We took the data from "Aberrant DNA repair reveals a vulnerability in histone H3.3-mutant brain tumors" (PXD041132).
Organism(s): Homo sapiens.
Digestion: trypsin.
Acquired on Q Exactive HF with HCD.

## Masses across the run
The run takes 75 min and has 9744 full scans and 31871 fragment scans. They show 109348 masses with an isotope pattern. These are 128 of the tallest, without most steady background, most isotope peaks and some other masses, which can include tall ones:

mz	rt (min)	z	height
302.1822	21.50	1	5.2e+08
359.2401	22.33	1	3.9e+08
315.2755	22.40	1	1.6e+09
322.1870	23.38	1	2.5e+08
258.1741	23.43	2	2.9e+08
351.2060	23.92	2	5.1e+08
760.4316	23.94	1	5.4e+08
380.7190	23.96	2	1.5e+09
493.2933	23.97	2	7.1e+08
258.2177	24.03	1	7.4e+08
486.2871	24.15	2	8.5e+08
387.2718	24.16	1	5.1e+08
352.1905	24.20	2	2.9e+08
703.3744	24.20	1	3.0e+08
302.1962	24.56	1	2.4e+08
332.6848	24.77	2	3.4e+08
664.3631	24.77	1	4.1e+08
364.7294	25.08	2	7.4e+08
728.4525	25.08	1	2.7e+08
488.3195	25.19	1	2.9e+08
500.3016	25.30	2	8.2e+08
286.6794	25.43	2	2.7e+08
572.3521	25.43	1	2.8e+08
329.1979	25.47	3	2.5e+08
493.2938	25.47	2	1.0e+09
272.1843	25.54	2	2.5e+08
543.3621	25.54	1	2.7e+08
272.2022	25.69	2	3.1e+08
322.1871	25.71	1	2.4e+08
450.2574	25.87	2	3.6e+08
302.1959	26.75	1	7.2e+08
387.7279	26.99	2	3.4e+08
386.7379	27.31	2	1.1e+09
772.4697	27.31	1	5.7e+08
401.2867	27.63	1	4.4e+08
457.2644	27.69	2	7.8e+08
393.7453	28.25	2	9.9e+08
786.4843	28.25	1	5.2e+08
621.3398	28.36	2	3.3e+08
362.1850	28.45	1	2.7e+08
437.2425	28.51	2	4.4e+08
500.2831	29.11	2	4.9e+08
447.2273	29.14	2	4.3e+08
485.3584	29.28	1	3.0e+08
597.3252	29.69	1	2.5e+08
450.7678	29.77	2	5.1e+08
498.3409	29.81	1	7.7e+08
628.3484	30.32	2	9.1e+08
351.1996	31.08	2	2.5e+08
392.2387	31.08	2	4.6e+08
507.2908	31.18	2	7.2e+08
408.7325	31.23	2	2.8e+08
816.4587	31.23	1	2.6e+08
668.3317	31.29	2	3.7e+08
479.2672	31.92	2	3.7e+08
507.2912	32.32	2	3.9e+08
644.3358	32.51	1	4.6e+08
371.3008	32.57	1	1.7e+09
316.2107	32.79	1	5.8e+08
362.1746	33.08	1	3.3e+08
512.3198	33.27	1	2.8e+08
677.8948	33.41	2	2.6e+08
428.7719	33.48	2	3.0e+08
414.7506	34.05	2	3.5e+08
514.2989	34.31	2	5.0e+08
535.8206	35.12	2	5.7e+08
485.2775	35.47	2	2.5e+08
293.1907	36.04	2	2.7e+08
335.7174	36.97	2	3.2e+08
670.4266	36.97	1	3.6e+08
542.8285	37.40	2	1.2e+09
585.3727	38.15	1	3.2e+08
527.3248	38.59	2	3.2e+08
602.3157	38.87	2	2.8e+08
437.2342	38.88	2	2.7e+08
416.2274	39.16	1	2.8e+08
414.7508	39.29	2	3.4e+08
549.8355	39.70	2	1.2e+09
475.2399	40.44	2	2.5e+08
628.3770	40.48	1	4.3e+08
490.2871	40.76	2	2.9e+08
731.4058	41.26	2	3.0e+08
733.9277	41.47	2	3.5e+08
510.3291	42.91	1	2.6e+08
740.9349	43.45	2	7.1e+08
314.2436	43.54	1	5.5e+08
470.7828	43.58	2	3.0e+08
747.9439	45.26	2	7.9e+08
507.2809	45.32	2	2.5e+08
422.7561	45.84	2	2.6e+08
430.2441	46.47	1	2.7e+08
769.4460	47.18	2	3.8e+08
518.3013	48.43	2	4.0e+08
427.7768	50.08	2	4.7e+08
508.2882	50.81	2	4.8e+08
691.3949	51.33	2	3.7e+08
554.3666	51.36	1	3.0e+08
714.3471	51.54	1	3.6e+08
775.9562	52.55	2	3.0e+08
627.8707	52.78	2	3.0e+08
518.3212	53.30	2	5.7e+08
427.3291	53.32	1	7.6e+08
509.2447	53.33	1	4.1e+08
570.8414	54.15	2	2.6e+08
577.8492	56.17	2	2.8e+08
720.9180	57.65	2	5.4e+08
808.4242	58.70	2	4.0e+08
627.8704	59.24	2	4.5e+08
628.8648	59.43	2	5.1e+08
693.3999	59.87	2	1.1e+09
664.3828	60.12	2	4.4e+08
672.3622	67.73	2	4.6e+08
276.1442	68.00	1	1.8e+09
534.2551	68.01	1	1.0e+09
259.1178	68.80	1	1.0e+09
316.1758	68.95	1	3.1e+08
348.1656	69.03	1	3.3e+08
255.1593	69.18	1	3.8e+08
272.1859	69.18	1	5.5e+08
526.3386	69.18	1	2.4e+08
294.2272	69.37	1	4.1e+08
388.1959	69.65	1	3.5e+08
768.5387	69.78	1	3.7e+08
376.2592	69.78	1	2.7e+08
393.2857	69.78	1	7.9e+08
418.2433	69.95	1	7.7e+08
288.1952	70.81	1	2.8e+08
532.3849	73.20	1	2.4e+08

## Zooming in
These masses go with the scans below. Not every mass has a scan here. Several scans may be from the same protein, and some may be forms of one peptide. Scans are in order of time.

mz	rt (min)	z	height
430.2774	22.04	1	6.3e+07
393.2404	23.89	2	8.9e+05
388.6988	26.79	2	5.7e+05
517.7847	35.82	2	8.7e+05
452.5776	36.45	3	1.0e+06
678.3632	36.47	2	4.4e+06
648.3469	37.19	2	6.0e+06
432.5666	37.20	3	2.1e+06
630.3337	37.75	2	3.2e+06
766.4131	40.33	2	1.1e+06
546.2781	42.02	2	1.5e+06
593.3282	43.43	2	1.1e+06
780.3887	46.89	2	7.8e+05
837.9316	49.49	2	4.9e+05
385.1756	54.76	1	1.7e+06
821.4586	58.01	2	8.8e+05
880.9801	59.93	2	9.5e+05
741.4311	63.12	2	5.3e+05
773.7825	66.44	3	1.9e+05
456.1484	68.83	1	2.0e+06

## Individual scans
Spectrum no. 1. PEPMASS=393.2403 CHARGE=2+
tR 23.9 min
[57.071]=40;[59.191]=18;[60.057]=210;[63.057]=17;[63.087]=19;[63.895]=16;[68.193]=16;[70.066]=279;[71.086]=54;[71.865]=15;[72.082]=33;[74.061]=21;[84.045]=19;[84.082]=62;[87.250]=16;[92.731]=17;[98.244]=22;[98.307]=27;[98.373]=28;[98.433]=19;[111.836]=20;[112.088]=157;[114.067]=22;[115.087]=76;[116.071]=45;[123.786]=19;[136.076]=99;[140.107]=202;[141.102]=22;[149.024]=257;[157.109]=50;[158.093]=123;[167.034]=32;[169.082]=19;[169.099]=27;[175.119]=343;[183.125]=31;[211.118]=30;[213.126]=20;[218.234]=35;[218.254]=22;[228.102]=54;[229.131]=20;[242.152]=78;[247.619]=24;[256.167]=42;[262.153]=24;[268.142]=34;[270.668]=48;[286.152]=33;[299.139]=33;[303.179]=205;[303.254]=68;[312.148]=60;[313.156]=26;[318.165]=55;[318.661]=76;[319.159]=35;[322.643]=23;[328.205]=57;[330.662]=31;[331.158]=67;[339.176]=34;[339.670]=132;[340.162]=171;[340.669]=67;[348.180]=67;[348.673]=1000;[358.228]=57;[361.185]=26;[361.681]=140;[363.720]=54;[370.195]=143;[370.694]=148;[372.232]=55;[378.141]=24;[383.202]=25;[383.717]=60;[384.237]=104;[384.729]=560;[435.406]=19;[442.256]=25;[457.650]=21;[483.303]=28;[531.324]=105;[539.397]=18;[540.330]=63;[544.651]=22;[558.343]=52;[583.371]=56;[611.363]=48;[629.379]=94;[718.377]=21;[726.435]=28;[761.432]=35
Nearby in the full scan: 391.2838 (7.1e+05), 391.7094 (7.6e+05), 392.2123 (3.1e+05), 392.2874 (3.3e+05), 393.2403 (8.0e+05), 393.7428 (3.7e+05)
Matches:
#1 RAAK(prop)GAR (0.85)
From: Voltage-gated monoatomic cation channel TMEM109 (TMEM109, Q9BVC6)
Peak assignments: 384.73 is prec-NH3++, 175.12 is y(1), 303.18 is y(3), 112.09 is Imm-R-NH3, 158.09 is y(1)-NH3, 384.24 is prec-H2O++, 629.38 is y(6), 242.15 is b(4)++, 540.33 is b(5), 583.37 is a(6), 558.34 is y(5), 157.11 is y(1)-H2O, 270.67 is b(5)++, 611.36 is b(6), 286.15 is y(3)-NH3, 211.12 is b(2)-NH3, 483.30 is b(4), 262.15 is b(5)-NH3++, 229.13 is y(2)-NH3

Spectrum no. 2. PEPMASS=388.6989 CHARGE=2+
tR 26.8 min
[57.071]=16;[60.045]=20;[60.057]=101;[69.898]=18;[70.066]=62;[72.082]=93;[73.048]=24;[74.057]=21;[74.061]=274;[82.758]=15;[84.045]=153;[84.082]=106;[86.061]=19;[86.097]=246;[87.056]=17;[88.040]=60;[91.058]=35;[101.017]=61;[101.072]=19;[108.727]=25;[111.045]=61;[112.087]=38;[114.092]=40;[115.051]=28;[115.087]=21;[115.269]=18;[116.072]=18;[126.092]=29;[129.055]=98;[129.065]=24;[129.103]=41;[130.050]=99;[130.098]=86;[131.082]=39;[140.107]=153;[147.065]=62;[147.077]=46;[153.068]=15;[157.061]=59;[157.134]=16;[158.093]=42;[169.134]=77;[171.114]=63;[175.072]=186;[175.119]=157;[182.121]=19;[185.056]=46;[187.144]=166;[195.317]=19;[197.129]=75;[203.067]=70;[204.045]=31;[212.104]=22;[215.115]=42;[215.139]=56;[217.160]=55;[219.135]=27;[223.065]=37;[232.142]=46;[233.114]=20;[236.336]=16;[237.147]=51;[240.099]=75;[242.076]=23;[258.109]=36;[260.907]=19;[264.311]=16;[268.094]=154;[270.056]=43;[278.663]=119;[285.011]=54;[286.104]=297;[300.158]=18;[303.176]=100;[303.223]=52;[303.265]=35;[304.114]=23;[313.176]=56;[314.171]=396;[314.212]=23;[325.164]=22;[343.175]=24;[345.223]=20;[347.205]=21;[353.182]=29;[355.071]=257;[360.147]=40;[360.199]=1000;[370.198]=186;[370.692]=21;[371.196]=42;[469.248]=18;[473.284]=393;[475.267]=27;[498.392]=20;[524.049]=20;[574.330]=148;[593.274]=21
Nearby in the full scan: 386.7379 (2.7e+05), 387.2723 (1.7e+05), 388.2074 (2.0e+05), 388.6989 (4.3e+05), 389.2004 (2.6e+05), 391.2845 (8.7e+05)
Matches:
#1 DSTLGAGR (0.99)
From: RNA-binding protein NOB1 (NOB1, Q9ULX3)
Peak assignments: 360.20 is y(4), 473.28 is y(5), 286.10 is b(3)-H2O, 74.06 is Imm-T, 86.10 is Imm-L/I, 175.07 is a(2), 187.14 is int TL-CO, 175.12 is y(1), 574.33 is y(6), 278.66 is y(6)-H2O++, 303.18 is y(3), 197.13 is int TL-H2O, 203.07 is b(2), 171.11 is int LG, 88.04 is a(1), 215.14 is int TL, 237.15 is y(5)++, 185.06 is b(2)-H2O, 232.14 is y(2), 158.09 is y(1)-NH3, 215.12 is y(2)-NH3, 112.09 is Imm-R-NH3, 129.07 is int GA, 343.18 is y(4)-NH3, 304.11 is b(3), 60.05 is Imm-S, 101.07 is int GA-CO

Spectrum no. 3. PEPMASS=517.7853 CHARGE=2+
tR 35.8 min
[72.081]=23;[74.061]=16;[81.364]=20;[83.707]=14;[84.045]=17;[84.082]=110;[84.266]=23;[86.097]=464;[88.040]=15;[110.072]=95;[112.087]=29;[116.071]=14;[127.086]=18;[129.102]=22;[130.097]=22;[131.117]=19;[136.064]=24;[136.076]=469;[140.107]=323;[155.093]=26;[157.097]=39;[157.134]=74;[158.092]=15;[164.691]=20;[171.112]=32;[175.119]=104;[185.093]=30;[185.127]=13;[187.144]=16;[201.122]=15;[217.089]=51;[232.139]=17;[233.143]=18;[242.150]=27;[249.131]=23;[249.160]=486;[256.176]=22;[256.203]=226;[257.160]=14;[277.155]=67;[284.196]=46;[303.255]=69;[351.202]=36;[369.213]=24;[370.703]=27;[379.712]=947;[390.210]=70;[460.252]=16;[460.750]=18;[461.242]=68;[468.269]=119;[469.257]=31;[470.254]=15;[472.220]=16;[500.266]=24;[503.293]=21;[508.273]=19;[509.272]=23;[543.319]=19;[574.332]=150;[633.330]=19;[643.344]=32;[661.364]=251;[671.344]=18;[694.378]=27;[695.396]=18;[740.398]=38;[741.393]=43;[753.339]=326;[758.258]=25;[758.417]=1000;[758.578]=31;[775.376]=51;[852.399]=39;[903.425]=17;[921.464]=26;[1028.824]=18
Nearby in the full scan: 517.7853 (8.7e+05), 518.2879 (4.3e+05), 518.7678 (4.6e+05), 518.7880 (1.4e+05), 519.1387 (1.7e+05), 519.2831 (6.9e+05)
Matches:
#1 IYPSK(prop)TNR (0.90)
From: WAS/WASL-interacting protein family member 2 (WIPF2, Q8TF74)
Peak assignments: 758.42 is y(6), 379.71 is y(6)++, 249.16 is a(2), 136.08 is Imm-Y, 86.10 is Imm-L/I, 661.36 is y(5), 574.33 is y(4), 175.12 is y(1), 390.21 is y(3), 461.24 is b(4), 277.16 is b(2), 741.39 is y(6)-NH3, 157.10 is int PS-CO, 351.20 is int PSK(prop)-H2O, 185.09 is int PS, 112.09 is Imm-R-NH3, 370.70 is y(6)-H2O++, 369.21 is int PSK(prop), 509.27 is prec-NH3++, 74.06 is Imm-T, 158.09 is y(1)-NH3

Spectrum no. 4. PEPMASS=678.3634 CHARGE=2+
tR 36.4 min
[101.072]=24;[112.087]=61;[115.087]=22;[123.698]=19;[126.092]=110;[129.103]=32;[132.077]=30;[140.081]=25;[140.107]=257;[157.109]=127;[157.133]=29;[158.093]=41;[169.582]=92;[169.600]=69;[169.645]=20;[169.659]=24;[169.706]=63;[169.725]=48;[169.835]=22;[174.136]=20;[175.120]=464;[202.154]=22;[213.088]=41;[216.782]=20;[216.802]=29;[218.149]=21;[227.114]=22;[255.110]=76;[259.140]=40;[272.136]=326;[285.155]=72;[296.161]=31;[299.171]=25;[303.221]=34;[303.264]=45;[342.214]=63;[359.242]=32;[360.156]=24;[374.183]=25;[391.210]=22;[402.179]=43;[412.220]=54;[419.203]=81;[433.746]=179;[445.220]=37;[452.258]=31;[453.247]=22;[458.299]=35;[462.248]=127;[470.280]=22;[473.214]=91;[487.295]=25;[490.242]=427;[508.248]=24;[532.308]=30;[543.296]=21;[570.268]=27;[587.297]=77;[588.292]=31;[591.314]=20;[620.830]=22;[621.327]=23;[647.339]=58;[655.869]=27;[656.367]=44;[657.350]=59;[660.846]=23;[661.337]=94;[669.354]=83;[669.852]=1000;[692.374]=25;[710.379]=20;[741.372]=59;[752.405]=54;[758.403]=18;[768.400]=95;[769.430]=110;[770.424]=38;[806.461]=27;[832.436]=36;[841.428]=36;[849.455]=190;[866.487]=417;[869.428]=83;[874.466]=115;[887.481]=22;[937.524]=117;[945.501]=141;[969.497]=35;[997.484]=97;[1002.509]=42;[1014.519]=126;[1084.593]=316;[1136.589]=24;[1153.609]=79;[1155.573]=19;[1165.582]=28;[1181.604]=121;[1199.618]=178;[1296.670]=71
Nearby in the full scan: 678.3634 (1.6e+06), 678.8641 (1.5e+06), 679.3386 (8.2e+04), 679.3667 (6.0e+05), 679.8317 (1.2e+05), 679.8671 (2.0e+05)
Matches:
#1 RDFAPPGQQK(prop)R (0.90)
From: Voltage-gated monoatomic cation channel TMEM109 (TMEM109, Q9BVC6)
Peak assignments: 669.85 is prec-NH3++, 175.12 is y(1), 490.24 is b(4), 866.49 is y(7), 272.14 is b(2), 1084.59 is y(9), 849.46 is y(7)-NH3, 433.75 is y(7)++, 1199.62 is y(10), 157.11 is y(1)-H2O, 462.25 is a(4), 1181.60 is b(10), 937.52 is y(8), 769.43 is y(6), 997.48 is b(9), 473.21 is b(4)-NH3, 869.43 is b(8), 669.35 is prec-H2O++, 419.20 is b(3), 1153.61 is a(10), 587.30 is b(5), 255.11 is b(2)-NH3, 342.21 is y(2)-NH3, 112.09 is Imm-R-NH3, 741.37 is b(7), 752.41 is y(6)-NH3, 402.18 is b(3)-NH3, 158.09 is y(1)-NH3, 841.43 is a(8), 969.50 is a(9), 359.24 is y(2), 570.27 is b(5)-NH3, 692.37 is int PPGQQK(prop), 487.30 is y(3), 101.07 is Imm-Q, 391.21 is a(3), 591.31 is b(10)++

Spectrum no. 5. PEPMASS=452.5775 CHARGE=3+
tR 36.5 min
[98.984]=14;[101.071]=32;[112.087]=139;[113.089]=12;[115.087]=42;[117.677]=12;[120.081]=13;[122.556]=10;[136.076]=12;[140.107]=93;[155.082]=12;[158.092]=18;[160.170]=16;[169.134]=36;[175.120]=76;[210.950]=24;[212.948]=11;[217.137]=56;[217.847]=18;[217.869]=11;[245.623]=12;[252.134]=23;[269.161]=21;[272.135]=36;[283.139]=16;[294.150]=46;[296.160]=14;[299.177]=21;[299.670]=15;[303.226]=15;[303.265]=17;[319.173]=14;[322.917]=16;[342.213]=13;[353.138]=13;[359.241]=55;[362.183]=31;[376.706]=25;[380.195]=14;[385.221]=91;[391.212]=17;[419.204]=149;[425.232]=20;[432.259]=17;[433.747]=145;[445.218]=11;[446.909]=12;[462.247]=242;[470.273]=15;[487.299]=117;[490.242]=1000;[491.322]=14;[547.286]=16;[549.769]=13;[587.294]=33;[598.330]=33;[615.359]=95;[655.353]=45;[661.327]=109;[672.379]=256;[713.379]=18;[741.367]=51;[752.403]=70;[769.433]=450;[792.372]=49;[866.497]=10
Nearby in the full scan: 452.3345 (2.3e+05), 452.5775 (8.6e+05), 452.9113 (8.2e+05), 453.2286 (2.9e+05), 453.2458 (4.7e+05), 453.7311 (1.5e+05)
Same neutral mass as scan 4, at another charge and at about the same time. Recurring here: scan 4's b(4), b(5), b(7), y(1), y(2), y(3), y(6) and y(7)++.
Matches:
#1 RDFAPPGQQK(prop)R (0.90)
From: Voltage-gated monoatomic cation channel TMEM109 (TMEM109, Q9BVC6)
Peak assignments: 490.24 is b(4), 769.43 is y(6), 672.38 is y(5), 462.25 is a(4), 419.20 is b(3), 433.75 is y(7)++, 112.09 is Imm-R-NH3, 487.30 is y(3), 615.36 is y(4), 385.22 is y(6)++, 175.12 is y(1), 752.40 is y(6)-NH3, 359.24 is y(2), 741.37 is b(7), 294.15 is b(5)++, 655.35 is y(5)-NH3, 272.14 is b(2), 587.29 is b(5), 598.33 is y(4)-NH3, 101.07 is Imm-Q, 362.18 is b(7)-H2O++, 376.71 is y(6)-NH3++, 252.13 is int PPG, 425.23 is y(7)-NH3++, 158.09 is y(1)-NH3, 391.21 is a(3), 283.14 is int PGQ, 470.27 is y(3)-NH3, 299.67 is y(4)-NH3++, 380.20 is int PPGQ, 120.08 is Imm-F, 342.21 is y(2)-NH3, 245.62 is b(4)++, 113.09 is Imm-R-NH3 13C, 155.08 is int PG

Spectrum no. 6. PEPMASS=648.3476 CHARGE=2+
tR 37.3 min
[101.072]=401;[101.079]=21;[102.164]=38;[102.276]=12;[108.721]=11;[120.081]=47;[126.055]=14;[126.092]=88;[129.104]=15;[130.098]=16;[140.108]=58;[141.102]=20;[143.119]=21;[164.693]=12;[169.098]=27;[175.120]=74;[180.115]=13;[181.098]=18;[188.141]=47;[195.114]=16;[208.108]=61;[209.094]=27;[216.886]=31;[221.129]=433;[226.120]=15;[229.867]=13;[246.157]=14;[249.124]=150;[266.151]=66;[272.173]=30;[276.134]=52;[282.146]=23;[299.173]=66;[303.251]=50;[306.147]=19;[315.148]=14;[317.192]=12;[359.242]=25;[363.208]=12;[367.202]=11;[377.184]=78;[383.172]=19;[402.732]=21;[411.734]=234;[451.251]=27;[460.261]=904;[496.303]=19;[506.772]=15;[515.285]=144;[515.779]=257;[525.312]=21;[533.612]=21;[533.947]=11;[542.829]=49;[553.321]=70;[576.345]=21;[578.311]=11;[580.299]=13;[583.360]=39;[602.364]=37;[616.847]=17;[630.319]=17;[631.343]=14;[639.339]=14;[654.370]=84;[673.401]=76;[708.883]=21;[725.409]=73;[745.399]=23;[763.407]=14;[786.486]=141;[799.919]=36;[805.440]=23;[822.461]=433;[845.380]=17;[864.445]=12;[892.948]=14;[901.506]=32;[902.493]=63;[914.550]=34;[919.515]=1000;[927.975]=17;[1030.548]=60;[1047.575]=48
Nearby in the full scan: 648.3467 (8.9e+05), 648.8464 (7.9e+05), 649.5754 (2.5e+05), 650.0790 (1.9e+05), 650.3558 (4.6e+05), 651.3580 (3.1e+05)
Matches:
#1 TFQPPATGHK(prop)R (0.90)
From: Gasdermin-D (GSDMD, P57764)
Peak assignments: 919.52 is y(8), 460.26 is y(8)++, 221.13 is a(2), 822.46 is y(7), 101.07 is Imm-Q, 515.78 is y(9)-NH3++, 411.73 is y(7)++, 249.12 is b(2), 515.29 is y(9)-H2O++, 654.37 is y(5), 377.18 is b(3), 175.12 is y(1), 725.41 is y(6), 553.32 is y(4), 266.15 is int PPA, 902.49 is y(8)-NH3, 1030.55 is y(9)-NH3, 276.13 is int FQ, 1047.58 is y(9), 120.08 is Imm-F, 901.51 is y(8)-H2O, 451.25 is y(8)-H2O++, 169.10 is int PA, 359.24 is y(2), 805.44 is y(7)-NH3, 402.73 is y(7)-H2O++, 141.10 is int PA-CO, 496.30 is y(3), 195.11 is int PP, 226.12 is int QP, 639.34 is prec-H2O++, 363.21 is y(6)++, 367.20 is int PPAT

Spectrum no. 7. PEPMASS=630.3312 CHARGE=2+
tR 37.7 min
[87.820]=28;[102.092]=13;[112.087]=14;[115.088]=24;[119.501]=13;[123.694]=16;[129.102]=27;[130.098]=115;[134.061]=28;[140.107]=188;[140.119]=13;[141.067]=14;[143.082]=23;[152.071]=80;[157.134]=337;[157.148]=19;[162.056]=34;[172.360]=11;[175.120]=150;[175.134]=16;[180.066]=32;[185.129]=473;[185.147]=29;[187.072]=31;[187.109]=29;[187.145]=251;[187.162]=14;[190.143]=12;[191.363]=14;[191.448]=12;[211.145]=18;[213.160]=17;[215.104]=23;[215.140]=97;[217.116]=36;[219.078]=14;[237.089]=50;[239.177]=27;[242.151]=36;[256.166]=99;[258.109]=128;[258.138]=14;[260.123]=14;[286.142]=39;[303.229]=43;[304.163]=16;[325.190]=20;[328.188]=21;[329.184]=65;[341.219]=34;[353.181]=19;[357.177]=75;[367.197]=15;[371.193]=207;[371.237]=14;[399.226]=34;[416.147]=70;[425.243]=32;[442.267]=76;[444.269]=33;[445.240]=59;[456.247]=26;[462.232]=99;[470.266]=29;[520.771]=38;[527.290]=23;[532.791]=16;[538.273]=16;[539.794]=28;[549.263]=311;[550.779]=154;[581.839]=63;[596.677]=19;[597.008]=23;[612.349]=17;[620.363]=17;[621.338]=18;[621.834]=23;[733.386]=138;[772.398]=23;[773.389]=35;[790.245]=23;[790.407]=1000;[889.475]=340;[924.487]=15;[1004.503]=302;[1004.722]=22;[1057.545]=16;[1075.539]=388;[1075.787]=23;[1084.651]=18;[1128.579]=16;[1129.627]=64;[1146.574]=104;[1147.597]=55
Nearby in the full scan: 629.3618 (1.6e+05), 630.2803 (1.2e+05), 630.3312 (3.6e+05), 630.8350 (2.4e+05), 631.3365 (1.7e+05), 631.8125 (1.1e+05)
Matches:
#1 LAADVGK(prop)SGTER (0.90)
From: ADP/ATP translocase 3 (SLC25A6, P12236)
Peak assignments: 790.41 is y(7), 185.13 is b(2), 1075.54 is y(10), 889.48 is y(8), 157.13 is a(2), 549.26 is y(5), 1004.50 is y(9), 371.19 is b(4), 175.12 is y(1), 733.39 is y(6), 258.11 is int AAD, 1146.57 is y(11), 256.17 is b(3), 462.23 is y(4), 442.27 is a(5), 357.18 is int AADV, 329.18 is int GK(prop)S, 445.24 is y(8)++, 286.14 is int ADV, 242.15 is int GK(prop), 341.22 is int VGK(prop), 187.07 is int AD, 187.11 is int DV-CO, 470.27 is b(5), 456.25 is int DVGK(prop), 115.09 is int AA-CO, 772.40 is y(7)-H2O, 215.10 is int DV, 143.08 is int AA, 353.18 is b(4)-H2O, 538.27 is y(10)++, 304.16 is y(2), 367.20 is y(6)++, 112.09 is Imm-R-NH3

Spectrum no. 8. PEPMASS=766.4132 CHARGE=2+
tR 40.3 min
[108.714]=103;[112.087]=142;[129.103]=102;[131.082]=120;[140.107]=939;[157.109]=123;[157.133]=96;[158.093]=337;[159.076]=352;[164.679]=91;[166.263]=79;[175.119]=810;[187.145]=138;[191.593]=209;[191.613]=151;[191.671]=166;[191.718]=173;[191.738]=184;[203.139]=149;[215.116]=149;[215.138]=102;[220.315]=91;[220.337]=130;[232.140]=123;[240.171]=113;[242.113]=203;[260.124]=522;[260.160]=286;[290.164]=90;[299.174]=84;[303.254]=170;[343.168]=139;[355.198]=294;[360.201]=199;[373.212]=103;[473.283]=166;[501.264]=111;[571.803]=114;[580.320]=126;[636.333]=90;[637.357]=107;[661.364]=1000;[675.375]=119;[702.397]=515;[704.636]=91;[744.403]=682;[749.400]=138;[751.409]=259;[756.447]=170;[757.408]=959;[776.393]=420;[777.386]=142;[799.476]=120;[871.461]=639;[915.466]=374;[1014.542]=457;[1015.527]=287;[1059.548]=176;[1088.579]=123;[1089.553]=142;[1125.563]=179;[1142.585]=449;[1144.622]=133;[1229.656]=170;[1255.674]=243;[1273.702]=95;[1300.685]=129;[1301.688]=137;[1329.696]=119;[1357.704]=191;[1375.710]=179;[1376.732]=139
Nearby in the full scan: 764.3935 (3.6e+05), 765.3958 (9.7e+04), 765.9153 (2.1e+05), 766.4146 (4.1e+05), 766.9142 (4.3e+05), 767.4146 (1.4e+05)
Compared with scan 2, the neutral mass is about 755.43 Da heavier. Recurring here: scan 2's y(1), y(2), y(4) and y(5). Moved by the same mass: that scan's b(3) to 1059.55 (b(10) here).
Matches:
#1 SATLQVRDSTLGAGR (0.99)
From: RNA-binding protein NOB1 (NOB1, Q9ULX3)
Peak assignments: 661.36 is y(7), 757.41 is prec-H2O++, 175.12 is y(1), 871.46 is b(8), 260.12 is b(3), 1014.54 is y(10)-NH3, 1142.59 is y(11)-NH3, 776.39 is y(8), 915.47 is y(9)-NH3, 159.08 is b(2), 158.09 is y(1)-NH3, 355.20 is b(4)-H2O, 1255.67 is y(12)-NH3, 242.11 is b(3)-H2O, 360.20 is y(4), 1357.70 is b(14), 1059.55 is b(10), 756.45 is b(7), 1229.66 is b(12), 473.28 is y(5), 215.12 is y(2)-NH3, 112.09 is Imm-R-NH3, 343.17 is y(4)-NH3, 187.15 is int TL-CO, 1301.69 is b(13) 13C, 1300.69 is b(13), 580.32 is y(11)++, 157.11 is y(1)-H2O, 232.14 is y(2), 131.08 is a(2), 571.80 is y(11)-NH3++, 501.26 is b(5), 373.21 is b(4), 215.14 is int TL, 299.17 is int LGAG

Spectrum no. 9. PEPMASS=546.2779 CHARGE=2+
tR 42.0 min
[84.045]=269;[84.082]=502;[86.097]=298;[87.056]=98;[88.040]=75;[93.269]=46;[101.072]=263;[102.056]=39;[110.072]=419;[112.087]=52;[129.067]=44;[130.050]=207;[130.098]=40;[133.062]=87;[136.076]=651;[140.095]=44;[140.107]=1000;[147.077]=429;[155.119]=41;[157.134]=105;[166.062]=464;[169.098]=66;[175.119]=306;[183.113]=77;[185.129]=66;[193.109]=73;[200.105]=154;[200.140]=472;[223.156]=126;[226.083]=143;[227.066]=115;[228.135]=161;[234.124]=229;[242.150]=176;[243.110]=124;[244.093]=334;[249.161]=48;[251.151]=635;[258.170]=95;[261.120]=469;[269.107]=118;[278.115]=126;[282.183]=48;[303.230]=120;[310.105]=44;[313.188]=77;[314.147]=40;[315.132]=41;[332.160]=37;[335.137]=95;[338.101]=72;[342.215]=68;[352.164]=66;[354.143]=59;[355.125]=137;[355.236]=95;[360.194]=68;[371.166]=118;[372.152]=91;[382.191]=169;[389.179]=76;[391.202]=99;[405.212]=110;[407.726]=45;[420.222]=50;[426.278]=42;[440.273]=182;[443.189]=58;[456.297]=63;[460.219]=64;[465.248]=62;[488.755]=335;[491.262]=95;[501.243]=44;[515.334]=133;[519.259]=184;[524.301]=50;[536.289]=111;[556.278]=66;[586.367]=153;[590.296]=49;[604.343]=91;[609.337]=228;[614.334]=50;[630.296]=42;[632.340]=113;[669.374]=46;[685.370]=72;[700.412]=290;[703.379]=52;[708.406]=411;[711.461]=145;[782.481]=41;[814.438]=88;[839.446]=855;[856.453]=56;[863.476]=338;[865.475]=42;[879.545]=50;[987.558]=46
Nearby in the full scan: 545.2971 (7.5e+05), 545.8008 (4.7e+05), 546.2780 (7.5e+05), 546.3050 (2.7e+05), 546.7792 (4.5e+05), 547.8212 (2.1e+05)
Matches:
#1 GGYGK(prop)LAQNQ (0.90)
From: Nuclear cap-binding protein subunit 2 (NCBP2, P52298)
Peak assignments: 136.08 is Imm-Y, 261.12 is y(2), 147.08 is y(1), 244.09 is y(2)-NH3, 86.10 is Imm-L/I, 84.05 is Imm-Q-NH3, 101.07 is Imm-Q, 130.05 is y(1)-NH3, 519.26 is b(5), 278.12 is b(3), 243.11 is y(2)-H2O, 371.17 is y(3)-H2O, 632.34 is b(6), 405.21 is int YGK(prop), 87.06 is a(2), 355.24 is int GK(prop)L, 491.26 is a(5), 335.14 is b(4), 372.15 is y(3)-NH3, 604.34 is a(6), 814.44 is y(7), 313.19 is int LAQ, 389.18 is y(3), 685.37 is b(7)-H2O, 556.28 is y(5)-NH3, 460.22 is y(4), 443.19 is y(4)-NH3, 703.38 is b(7), 614.33 is b(6)-H2O, 407.73 is y(7)++, 129.07 is y(1)-H2O, 501.24 is b(5)-H2O, 314.15 is int AQN

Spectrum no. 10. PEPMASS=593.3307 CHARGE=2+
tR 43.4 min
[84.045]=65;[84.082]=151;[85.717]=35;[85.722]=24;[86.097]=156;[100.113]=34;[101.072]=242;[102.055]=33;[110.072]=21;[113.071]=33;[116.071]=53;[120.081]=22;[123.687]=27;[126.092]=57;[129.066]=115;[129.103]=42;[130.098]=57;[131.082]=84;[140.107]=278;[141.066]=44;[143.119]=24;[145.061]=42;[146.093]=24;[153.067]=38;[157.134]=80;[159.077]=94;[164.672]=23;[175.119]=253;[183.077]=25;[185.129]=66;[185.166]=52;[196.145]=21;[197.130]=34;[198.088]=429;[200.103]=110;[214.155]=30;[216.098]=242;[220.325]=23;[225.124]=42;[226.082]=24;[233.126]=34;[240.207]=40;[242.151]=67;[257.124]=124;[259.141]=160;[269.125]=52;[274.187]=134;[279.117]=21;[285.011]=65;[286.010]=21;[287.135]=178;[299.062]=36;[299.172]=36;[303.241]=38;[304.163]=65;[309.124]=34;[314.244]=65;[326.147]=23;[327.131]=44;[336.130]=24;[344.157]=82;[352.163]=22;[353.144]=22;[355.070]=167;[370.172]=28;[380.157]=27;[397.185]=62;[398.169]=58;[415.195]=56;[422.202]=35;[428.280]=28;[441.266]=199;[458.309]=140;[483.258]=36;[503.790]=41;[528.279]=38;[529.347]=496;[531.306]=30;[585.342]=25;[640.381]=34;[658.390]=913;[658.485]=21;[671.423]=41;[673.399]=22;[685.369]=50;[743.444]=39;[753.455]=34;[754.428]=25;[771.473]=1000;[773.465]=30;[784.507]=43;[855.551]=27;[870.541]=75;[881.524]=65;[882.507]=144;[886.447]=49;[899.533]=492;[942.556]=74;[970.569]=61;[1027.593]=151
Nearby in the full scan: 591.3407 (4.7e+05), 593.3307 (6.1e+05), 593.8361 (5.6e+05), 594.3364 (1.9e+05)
Matches:
#1 ASGAQLEAK(prop)VR (0.90)
From: Voltage-gated monoatomic cation channel TMEM109 (TMEM109, Q9BVC6)
Peak assignments: 771.47 is y(6), 658.39 is y(5), 529.35 is y(4), 899.53 is y(7), 198.09 is b(3)-H2O, 175.12 is y(1), 101.07 is Imm-Q, 216.10 is b(3), 441.27 is y(7)-H2O++, 287.14 is b(4), 259.14 is a(4), 86.10 is Imm-L/I, 1027.59 is y(9), 882.51 is y(7)-NH3, 458.31 is y(3), 274.19 is y(2), 257.12 is int GAQ, 129.07 is int GA, 200.10 is int AQ, 159.08 is b(2), 131.08 is a(2), 344.16 is int SGAQ, 242.15 is int QL, 84.05 is Imm-E-H2O, 881.52 is y(7)-H2O, 397.19 is b(5)-H2O, 970.57 is y(8), 398.17 is b(5)-NH3, 415.20 is b(5), 269.13 is b(4)-H2O, 141.07 is b(2)-H2O, 145.06 is int SG, 528.28 is b(6), 640.38 is y(5)-H2O, 102.06 is Imm-E, 214.16 is int QL-CO

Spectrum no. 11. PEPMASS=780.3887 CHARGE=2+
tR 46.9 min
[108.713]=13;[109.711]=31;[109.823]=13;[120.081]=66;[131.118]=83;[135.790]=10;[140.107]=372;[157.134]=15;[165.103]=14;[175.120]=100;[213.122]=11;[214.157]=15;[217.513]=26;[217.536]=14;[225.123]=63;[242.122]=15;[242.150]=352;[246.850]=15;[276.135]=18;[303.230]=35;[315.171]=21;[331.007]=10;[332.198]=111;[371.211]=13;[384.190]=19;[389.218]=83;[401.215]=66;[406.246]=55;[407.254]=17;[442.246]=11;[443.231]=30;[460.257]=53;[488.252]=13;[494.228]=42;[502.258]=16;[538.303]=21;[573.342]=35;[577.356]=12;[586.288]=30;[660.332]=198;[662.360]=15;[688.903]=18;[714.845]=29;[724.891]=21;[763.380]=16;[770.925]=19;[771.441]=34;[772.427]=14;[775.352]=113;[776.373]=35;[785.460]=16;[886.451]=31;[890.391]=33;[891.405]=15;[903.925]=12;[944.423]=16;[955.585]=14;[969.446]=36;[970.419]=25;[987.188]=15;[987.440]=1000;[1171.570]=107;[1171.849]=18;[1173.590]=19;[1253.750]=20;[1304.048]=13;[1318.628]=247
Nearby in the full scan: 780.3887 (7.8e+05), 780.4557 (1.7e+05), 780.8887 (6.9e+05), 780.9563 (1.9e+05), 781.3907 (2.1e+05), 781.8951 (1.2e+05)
Matches:
#1 IQFK(prop)PDDGTTPER (0.90)
From: Far upstream element-binding protein 1 (FUBP1, Q96AE4)
Peak assignments: 987.44 is y(9), 242.15 is b(2), 1318.63 is y(11), 660.33 is y(6), 775.35 is y(7), 332.20 is int FK(prop), 1171.57 is y(10), 175.12 is y(1), 389.22 is b(3), 401.22 is y(3), 120.08 is Imm-F, 225.12 is b(2)-NH3, 460.26 is int QFK(prop), 494.23 is y(9)++, 573.34 is b(4), 890.39 is y(8), 586.29 is y(10)++, 714.85 is y(12)-H2O++, 970.42 is y(9)-NH3, 384.19 is y(3)-NH3, 276.14 is int QF, 502.26 is y(4), 214.16 is a(2), 371.21 is b(3)-H2O

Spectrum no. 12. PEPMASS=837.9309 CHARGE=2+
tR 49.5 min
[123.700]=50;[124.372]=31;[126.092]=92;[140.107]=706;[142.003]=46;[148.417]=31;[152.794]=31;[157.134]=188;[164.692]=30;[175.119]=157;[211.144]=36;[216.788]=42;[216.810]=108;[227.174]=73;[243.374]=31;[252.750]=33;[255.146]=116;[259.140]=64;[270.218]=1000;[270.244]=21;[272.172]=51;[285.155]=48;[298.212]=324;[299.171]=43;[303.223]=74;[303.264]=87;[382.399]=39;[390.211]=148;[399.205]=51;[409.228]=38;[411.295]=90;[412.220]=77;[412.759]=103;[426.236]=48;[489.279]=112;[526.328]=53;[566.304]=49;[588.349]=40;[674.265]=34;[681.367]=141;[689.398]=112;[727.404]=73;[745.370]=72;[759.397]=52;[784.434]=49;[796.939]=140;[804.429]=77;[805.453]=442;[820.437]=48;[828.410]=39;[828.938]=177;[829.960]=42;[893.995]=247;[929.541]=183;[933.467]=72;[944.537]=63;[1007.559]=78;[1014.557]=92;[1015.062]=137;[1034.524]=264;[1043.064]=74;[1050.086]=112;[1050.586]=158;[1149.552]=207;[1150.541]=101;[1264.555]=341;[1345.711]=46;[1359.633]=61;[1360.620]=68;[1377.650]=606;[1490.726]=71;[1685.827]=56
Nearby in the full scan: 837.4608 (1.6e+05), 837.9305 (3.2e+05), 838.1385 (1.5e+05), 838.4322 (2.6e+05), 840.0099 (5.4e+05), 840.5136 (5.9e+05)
Matches:
#1 K(prop)ILDDTEDTVVSQR (0.90)
From: RNA-binding protein 34 (RBM34, P42696)
Peak assignments: 270.22 is a(2), 1377.65 is y(12), 1264.56 is y(11), 298.21 is b(2), 1034.52 is y(9), 1149.55 is y(10), 157.13 is a(1), 828.94 is prec-H2O++, 175.12 is y(1), 390.21 is y(3), 689.40 is y(6), 489.28 is y(4), 411.30 is b(3), 804.43 is y(7), 227.17 is int IL, 933.47 is y(8), 1490.73 is y(13), 1360.62 is y(12)-NH3, 1359.63 is y(12)-H2O, 526.33 is b(4), 588.35 is y(5)

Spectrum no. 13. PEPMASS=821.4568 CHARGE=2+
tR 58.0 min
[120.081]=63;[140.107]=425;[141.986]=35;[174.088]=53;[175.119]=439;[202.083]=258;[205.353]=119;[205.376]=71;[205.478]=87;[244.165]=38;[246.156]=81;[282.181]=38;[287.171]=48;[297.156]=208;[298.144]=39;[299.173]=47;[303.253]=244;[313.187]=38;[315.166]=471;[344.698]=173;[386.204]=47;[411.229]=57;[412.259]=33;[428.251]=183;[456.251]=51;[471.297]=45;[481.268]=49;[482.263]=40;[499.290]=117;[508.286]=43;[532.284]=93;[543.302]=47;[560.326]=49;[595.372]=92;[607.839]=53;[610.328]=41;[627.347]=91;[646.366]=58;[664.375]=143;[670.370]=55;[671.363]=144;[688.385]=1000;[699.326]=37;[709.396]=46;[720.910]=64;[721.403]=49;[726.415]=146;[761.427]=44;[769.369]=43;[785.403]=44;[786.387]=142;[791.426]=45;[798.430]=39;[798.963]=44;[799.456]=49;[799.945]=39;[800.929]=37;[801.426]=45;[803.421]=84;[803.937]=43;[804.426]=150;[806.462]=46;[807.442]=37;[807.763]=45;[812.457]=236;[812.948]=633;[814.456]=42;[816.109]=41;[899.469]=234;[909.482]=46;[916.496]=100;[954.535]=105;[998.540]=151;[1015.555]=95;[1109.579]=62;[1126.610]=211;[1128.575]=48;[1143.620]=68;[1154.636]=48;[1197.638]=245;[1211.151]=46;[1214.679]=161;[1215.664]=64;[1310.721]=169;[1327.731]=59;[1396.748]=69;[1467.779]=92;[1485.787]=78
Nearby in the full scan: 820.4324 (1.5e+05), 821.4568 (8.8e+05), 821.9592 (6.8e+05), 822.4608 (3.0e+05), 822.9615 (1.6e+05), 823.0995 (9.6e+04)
Matches:
#1 NSILAQVLDQSARAR (0.99)
From: Programmed cell death protein 5 (PDCD5, O14737)
Peak assignments: 688.39 is y(6), 812.95 is prec-NH3++, 315.17 is b(3), 175.12 is y(1), 202.08 is b(2), 1197.64 is y(11)-NH3, 812.46 is prec-H2O++, 899.47 is y(8)-NH3, 1126.61 is y(10)-NH3, 297.16 is b(3)-H2O, 428.25 is b(4), 1310.72 is y(12)-NH3, 1214.68 is y(11), 998.54 is y(9)-NH3, 726.42 is b(7), 671.36 is y(6)-NH3, 664.38 is y(12)++, 786.39 is y(7)-NH3, 499.29 is b(5), 954.54 is b(9), 916.50 is y(8), 1015.56 is y(9), 1467.78 is b(14), 627.35 is b(6), 803.42 is y(7), 246.16 is y(2), 1396.75 is b(13), 1143.62 is y(10), 720.91 is y(13)++, 1327.73 is y(12), 411.23 is b(4)-NH3, 670.37 is y(6)-H2O, 607.84 is y(11)++, 174.09 is a(2), 560.33 is y(5), 481.27 is b(5)-H2O, 287.17 is a(3), 543.30 is y(5)-NH3, 299.17 is int AQV, 709.40 is b(7)-NH3, 471.30 is a(5), 785.40 is y(7)-H2O, 508.29 is y(9)++, 610.33 is b(6)-NH3, 482.26 is b(5)-NH3, 298.14 is b(3)-NH3, 313.19 is int LAQ, 412.26 is int LAQV

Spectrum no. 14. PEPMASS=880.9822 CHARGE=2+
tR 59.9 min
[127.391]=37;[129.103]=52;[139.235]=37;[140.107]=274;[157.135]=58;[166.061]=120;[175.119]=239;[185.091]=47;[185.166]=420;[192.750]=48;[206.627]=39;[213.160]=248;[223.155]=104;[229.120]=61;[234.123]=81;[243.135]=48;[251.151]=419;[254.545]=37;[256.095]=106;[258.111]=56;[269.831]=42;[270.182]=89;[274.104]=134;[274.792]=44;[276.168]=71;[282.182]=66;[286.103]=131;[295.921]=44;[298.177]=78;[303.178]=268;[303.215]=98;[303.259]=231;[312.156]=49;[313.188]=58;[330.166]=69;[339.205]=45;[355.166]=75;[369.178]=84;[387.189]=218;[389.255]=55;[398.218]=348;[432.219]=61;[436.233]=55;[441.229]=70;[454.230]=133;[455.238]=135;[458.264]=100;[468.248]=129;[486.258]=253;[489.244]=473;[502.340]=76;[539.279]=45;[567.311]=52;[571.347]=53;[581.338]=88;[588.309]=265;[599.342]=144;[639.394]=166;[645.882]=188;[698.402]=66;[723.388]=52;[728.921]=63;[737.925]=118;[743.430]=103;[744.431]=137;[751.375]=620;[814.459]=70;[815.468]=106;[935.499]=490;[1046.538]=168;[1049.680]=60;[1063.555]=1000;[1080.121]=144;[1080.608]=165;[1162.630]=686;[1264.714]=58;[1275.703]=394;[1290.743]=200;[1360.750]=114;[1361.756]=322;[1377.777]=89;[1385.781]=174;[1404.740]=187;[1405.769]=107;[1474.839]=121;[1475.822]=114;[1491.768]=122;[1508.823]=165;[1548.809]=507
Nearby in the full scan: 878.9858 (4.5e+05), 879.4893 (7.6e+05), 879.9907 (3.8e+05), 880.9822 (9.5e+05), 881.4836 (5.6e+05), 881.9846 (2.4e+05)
Matches:
#1 VIGSELVQK(prop)YVGEGAR (0.90)
From: 26S proteasome regulatory subunit 7 (PSMC2, P35998)
Peak assignments: 1063.56 is y(9), 1162.63 is y(10), 751.38 is y(7), 1548.81 is y(14), 935.50 is y(8), 489.24 is y(5), 185.17 is a(2), 1275.70 is y(11), 303.18 is y(3), 588.31 is y(6), 486.26 is b(5), 213.16 is b(2), 175.12 is y(1), 387.19 is int IGSE, 1404.74 is y(12), 1046.54 is y(9)-NH3, 599.34 is b(6), 274.10 is int GSE, 468.25 is y(8)++, 1491.77 is y(13), 256.10 is int GSE-H2O, 458.26 is a(5), 270.18 is b(3), 581.34 is b(6)-H2O, 330.17 is int SEL, 698.40 is b(7), 432.22 is y(4), 313.19 is int QK(prop), 258.11 is int EGA, 571.35 is a(6), 312.16 is int SEL-H2O, 243.14 is int EL, 339.21 is b(4)-H2O

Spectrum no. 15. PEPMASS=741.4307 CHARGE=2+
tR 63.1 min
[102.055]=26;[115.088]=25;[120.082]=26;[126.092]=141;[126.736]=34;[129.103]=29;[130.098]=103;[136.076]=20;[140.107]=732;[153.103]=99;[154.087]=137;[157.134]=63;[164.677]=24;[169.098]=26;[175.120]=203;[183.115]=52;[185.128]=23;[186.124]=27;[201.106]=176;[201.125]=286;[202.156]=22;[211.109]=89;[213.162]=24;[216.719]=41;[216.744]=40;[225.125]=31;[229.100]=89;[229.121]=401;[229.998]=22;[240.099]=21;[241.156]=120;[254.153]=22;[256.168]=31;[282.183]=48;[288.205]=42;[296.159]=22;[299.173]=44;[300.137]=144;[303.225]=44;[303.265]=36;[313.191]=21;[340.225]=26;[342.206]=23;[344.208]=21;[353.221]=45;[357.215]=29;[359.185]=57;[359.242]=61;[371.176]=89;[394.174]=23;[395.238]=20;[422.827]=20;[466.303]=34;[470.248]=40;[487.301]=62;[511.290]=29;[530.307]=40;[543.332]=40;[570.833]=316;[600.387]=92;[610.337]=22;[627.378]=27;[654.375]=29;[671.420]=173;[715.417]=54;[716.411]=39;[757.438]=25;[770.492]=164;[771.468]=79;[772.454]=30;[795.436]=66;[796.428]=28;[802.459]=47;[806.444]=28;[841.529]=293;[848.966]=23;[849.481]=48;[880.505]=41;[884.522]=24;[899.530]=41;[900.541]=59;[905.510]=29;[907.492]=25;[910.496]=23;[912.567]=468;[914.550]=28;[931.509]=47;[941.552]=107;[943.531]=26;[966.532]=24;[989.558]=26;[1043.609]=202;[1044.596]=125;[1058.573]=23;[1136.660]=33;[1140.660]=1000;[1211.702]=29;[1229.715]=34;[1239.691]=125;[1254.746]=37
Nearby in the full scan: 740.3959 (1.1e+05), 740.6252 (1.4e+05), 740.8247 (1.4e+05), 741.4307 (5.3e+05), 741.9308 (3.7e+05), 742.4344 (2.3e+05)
Matches:
#1 EVIPMAAVK(prop)QALR (0.90)
From: Bcl-2-like protein 1 (BCL2L1, Q07817)
Peak assignments: 1140.66 is y(10), 912.57 is y(8), 229.12 is b(2), 570.83 is y(10)++, 841.53 is y(7), 201.13 is a(2), 175.12 is y(1), 1043.61 is y(9), 201.11 is int PM-CO, 671.42 is y(5), 770.49 is y(6), 300.14 is int PMA, 229.10 is int PM, 371.18 is int PMAA, 211.11 is b(2)-H2O, 157.13 is int AL-CO, 487.30 is y(4), 359.24 is y(3), 288.21 is y(2), 470.25 is int PMAAV, 654.38 is b(12)++, 627.38 is y(11)++, 102.06 is a(1), 213.16 is int VI, 342.21 is b(3), 185.13 is int AL

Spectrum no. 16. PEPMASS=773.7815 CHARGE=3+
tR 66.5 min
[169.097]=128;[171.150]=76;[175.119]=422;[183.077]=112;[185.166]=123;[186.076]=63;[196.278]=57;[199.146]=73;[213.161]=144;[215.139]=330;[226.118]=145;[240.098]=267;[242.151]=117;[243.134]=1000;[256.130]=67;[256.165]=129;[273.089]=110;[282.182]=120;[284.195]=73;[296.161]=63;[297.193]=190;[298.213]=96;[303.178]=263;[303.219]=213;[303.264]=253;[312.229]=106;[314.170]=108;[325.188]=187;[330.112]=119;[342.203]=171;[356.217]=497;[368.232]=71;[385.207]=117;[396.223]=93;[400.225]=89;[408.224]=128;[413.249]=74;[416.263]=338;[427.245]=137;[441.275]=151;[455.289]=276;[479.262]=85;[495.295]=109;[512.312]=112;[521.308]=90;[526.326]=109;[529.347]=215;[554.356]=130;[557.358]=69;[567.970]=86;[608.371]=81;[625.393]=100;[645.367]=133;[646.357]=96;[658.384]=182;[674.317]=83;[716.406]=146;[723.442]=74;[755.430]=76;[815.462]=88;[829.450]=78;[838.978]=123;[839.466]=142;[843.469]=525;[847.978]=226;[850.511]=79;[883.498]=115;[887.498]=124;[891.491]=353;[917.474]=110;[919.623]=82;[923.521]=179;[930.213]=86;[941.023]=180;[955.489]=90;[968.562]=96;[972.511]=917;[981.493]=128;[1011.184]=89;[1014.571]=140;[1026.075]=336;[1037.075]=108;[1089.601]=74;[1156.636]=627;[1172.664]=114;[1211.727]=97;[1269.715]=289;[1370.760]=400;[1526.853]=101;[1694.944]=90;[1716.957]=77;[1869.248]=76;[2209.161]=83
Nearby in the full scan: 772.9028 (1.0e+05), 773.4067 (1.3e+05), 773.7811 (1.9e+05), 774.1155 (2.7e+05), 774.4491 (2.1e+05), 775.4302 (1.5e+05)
Matches:
#1 IELVVAPAGVTLK(prop)EANEILQR (0.90)
From: Inosine-5'-monophosphate dehydrogenase 1 (IMPDH1, P20839)
Peak assignments: 243.13 is b(2), 972.51 is y(8), 1156.64 is y(9), 843.47 is y(7), 356.22 is b(3), 175.12 is y(1), 1370.76 is y(11), 416.26 is y(3), 215.14 is a(2), 1269.72 is y(10), 455.29 is b(4), 303.18 is y(2), 847.98 is y(15)++, 529.35 is y(4), 325.19 is int PAGV, 658.38 is y(5), 342.20 is int ELV, 441.28 is int ELVV, 226.12 is int PAG, 213.16 is int LV, 839.47 is y(15)-NH3++, 554.36 is b(5), 169.10 is int AP, 185.17 is int LV-CO, 838.98 is y(15)-H2O++, 385.21 is int K(prop)EA, 242.15 is int LQ, 883.50 is y(16)++, 314.17 is int K(prop)E, 312.23 is int LVV, 1526.85 is y(13), 625.39 is b(6), 298.21 is int LK(prop), 955.49 is y(8)-NH3, 1694.94 is y(15), 850.51 is b(9), 171.15 is int VV-CO, 199.15 is int VV, 296.16 is int K(prop)E-H2O

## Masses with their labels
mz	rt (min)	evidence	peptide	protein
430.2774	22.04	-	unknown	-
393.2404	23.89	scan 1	RAAK(prop)GAR	TMEM109
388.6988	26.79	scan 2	DSTLGAGR	NOB1
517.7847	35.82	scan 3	IYPSK(prop)TNR	WIPF2
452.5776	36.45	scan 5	RDFAPPGQQK(prop)R	TMEM109
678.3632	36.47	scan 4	RDFAPPGQQK(prop)R	TMEM109
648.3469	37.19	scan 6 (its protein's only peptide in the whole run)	TFQPPATGHK(prop)R	GSDMD (rests on one peptide)
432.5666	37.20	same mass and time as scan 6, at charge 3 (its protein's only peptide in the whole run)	TFQPPATGHK(prop)R	GSDMD (rests on one peptide)
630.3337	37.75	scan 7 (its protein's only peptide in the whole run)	LAADVGK(prop)SGTER	SLC25A6 (rests on one peptide)
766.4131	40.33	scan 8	SATLQVRDSTLGAGR	NOB1
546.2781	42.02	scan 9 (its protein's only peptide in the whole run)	GGYGK(prop)LAQNQ	NCBP2 (rests on one peptide)
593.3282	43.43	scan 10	ASGAQLEAK(prop)VR	TMEM109
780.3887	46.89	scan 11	IQFK(prop)PDDGTTPER	FUBP1
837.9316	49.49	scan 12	K(prop)ILDDTEDTVVSQR	RBM34
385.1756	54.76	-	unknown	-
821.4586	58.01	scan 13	NSILAQVLDQSARAR	PDCD5
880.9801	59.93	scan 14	VIGSELVQK(prop)YVGEGAR	PSMC2
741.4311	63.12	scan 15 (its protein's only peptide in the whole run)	EVIPMAAVK(prop)QALR	BCL2L1 (rests on one peptide)
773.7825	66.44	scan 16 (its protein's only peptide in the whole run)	IELVVAPAGVTLK(prop)EANEILQR	IMPDH1 (rests on one peptide)
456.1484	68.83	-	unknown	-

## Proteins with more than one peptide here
- Scans 1, 4, 5 and 10: 3 peptides of Voltage-gated monoatomic cation channel TMEM109 (TMEM109, Q9BVC6). These scans cover residues 37-47, 207-217 and 232-238 of its 243 residues.
- Scans 2 and 8: 2 peptides of RNA-binding protein NOB1 (NOB1, Q9ULX3). These scans cover residues 382-396 of its 412 residues.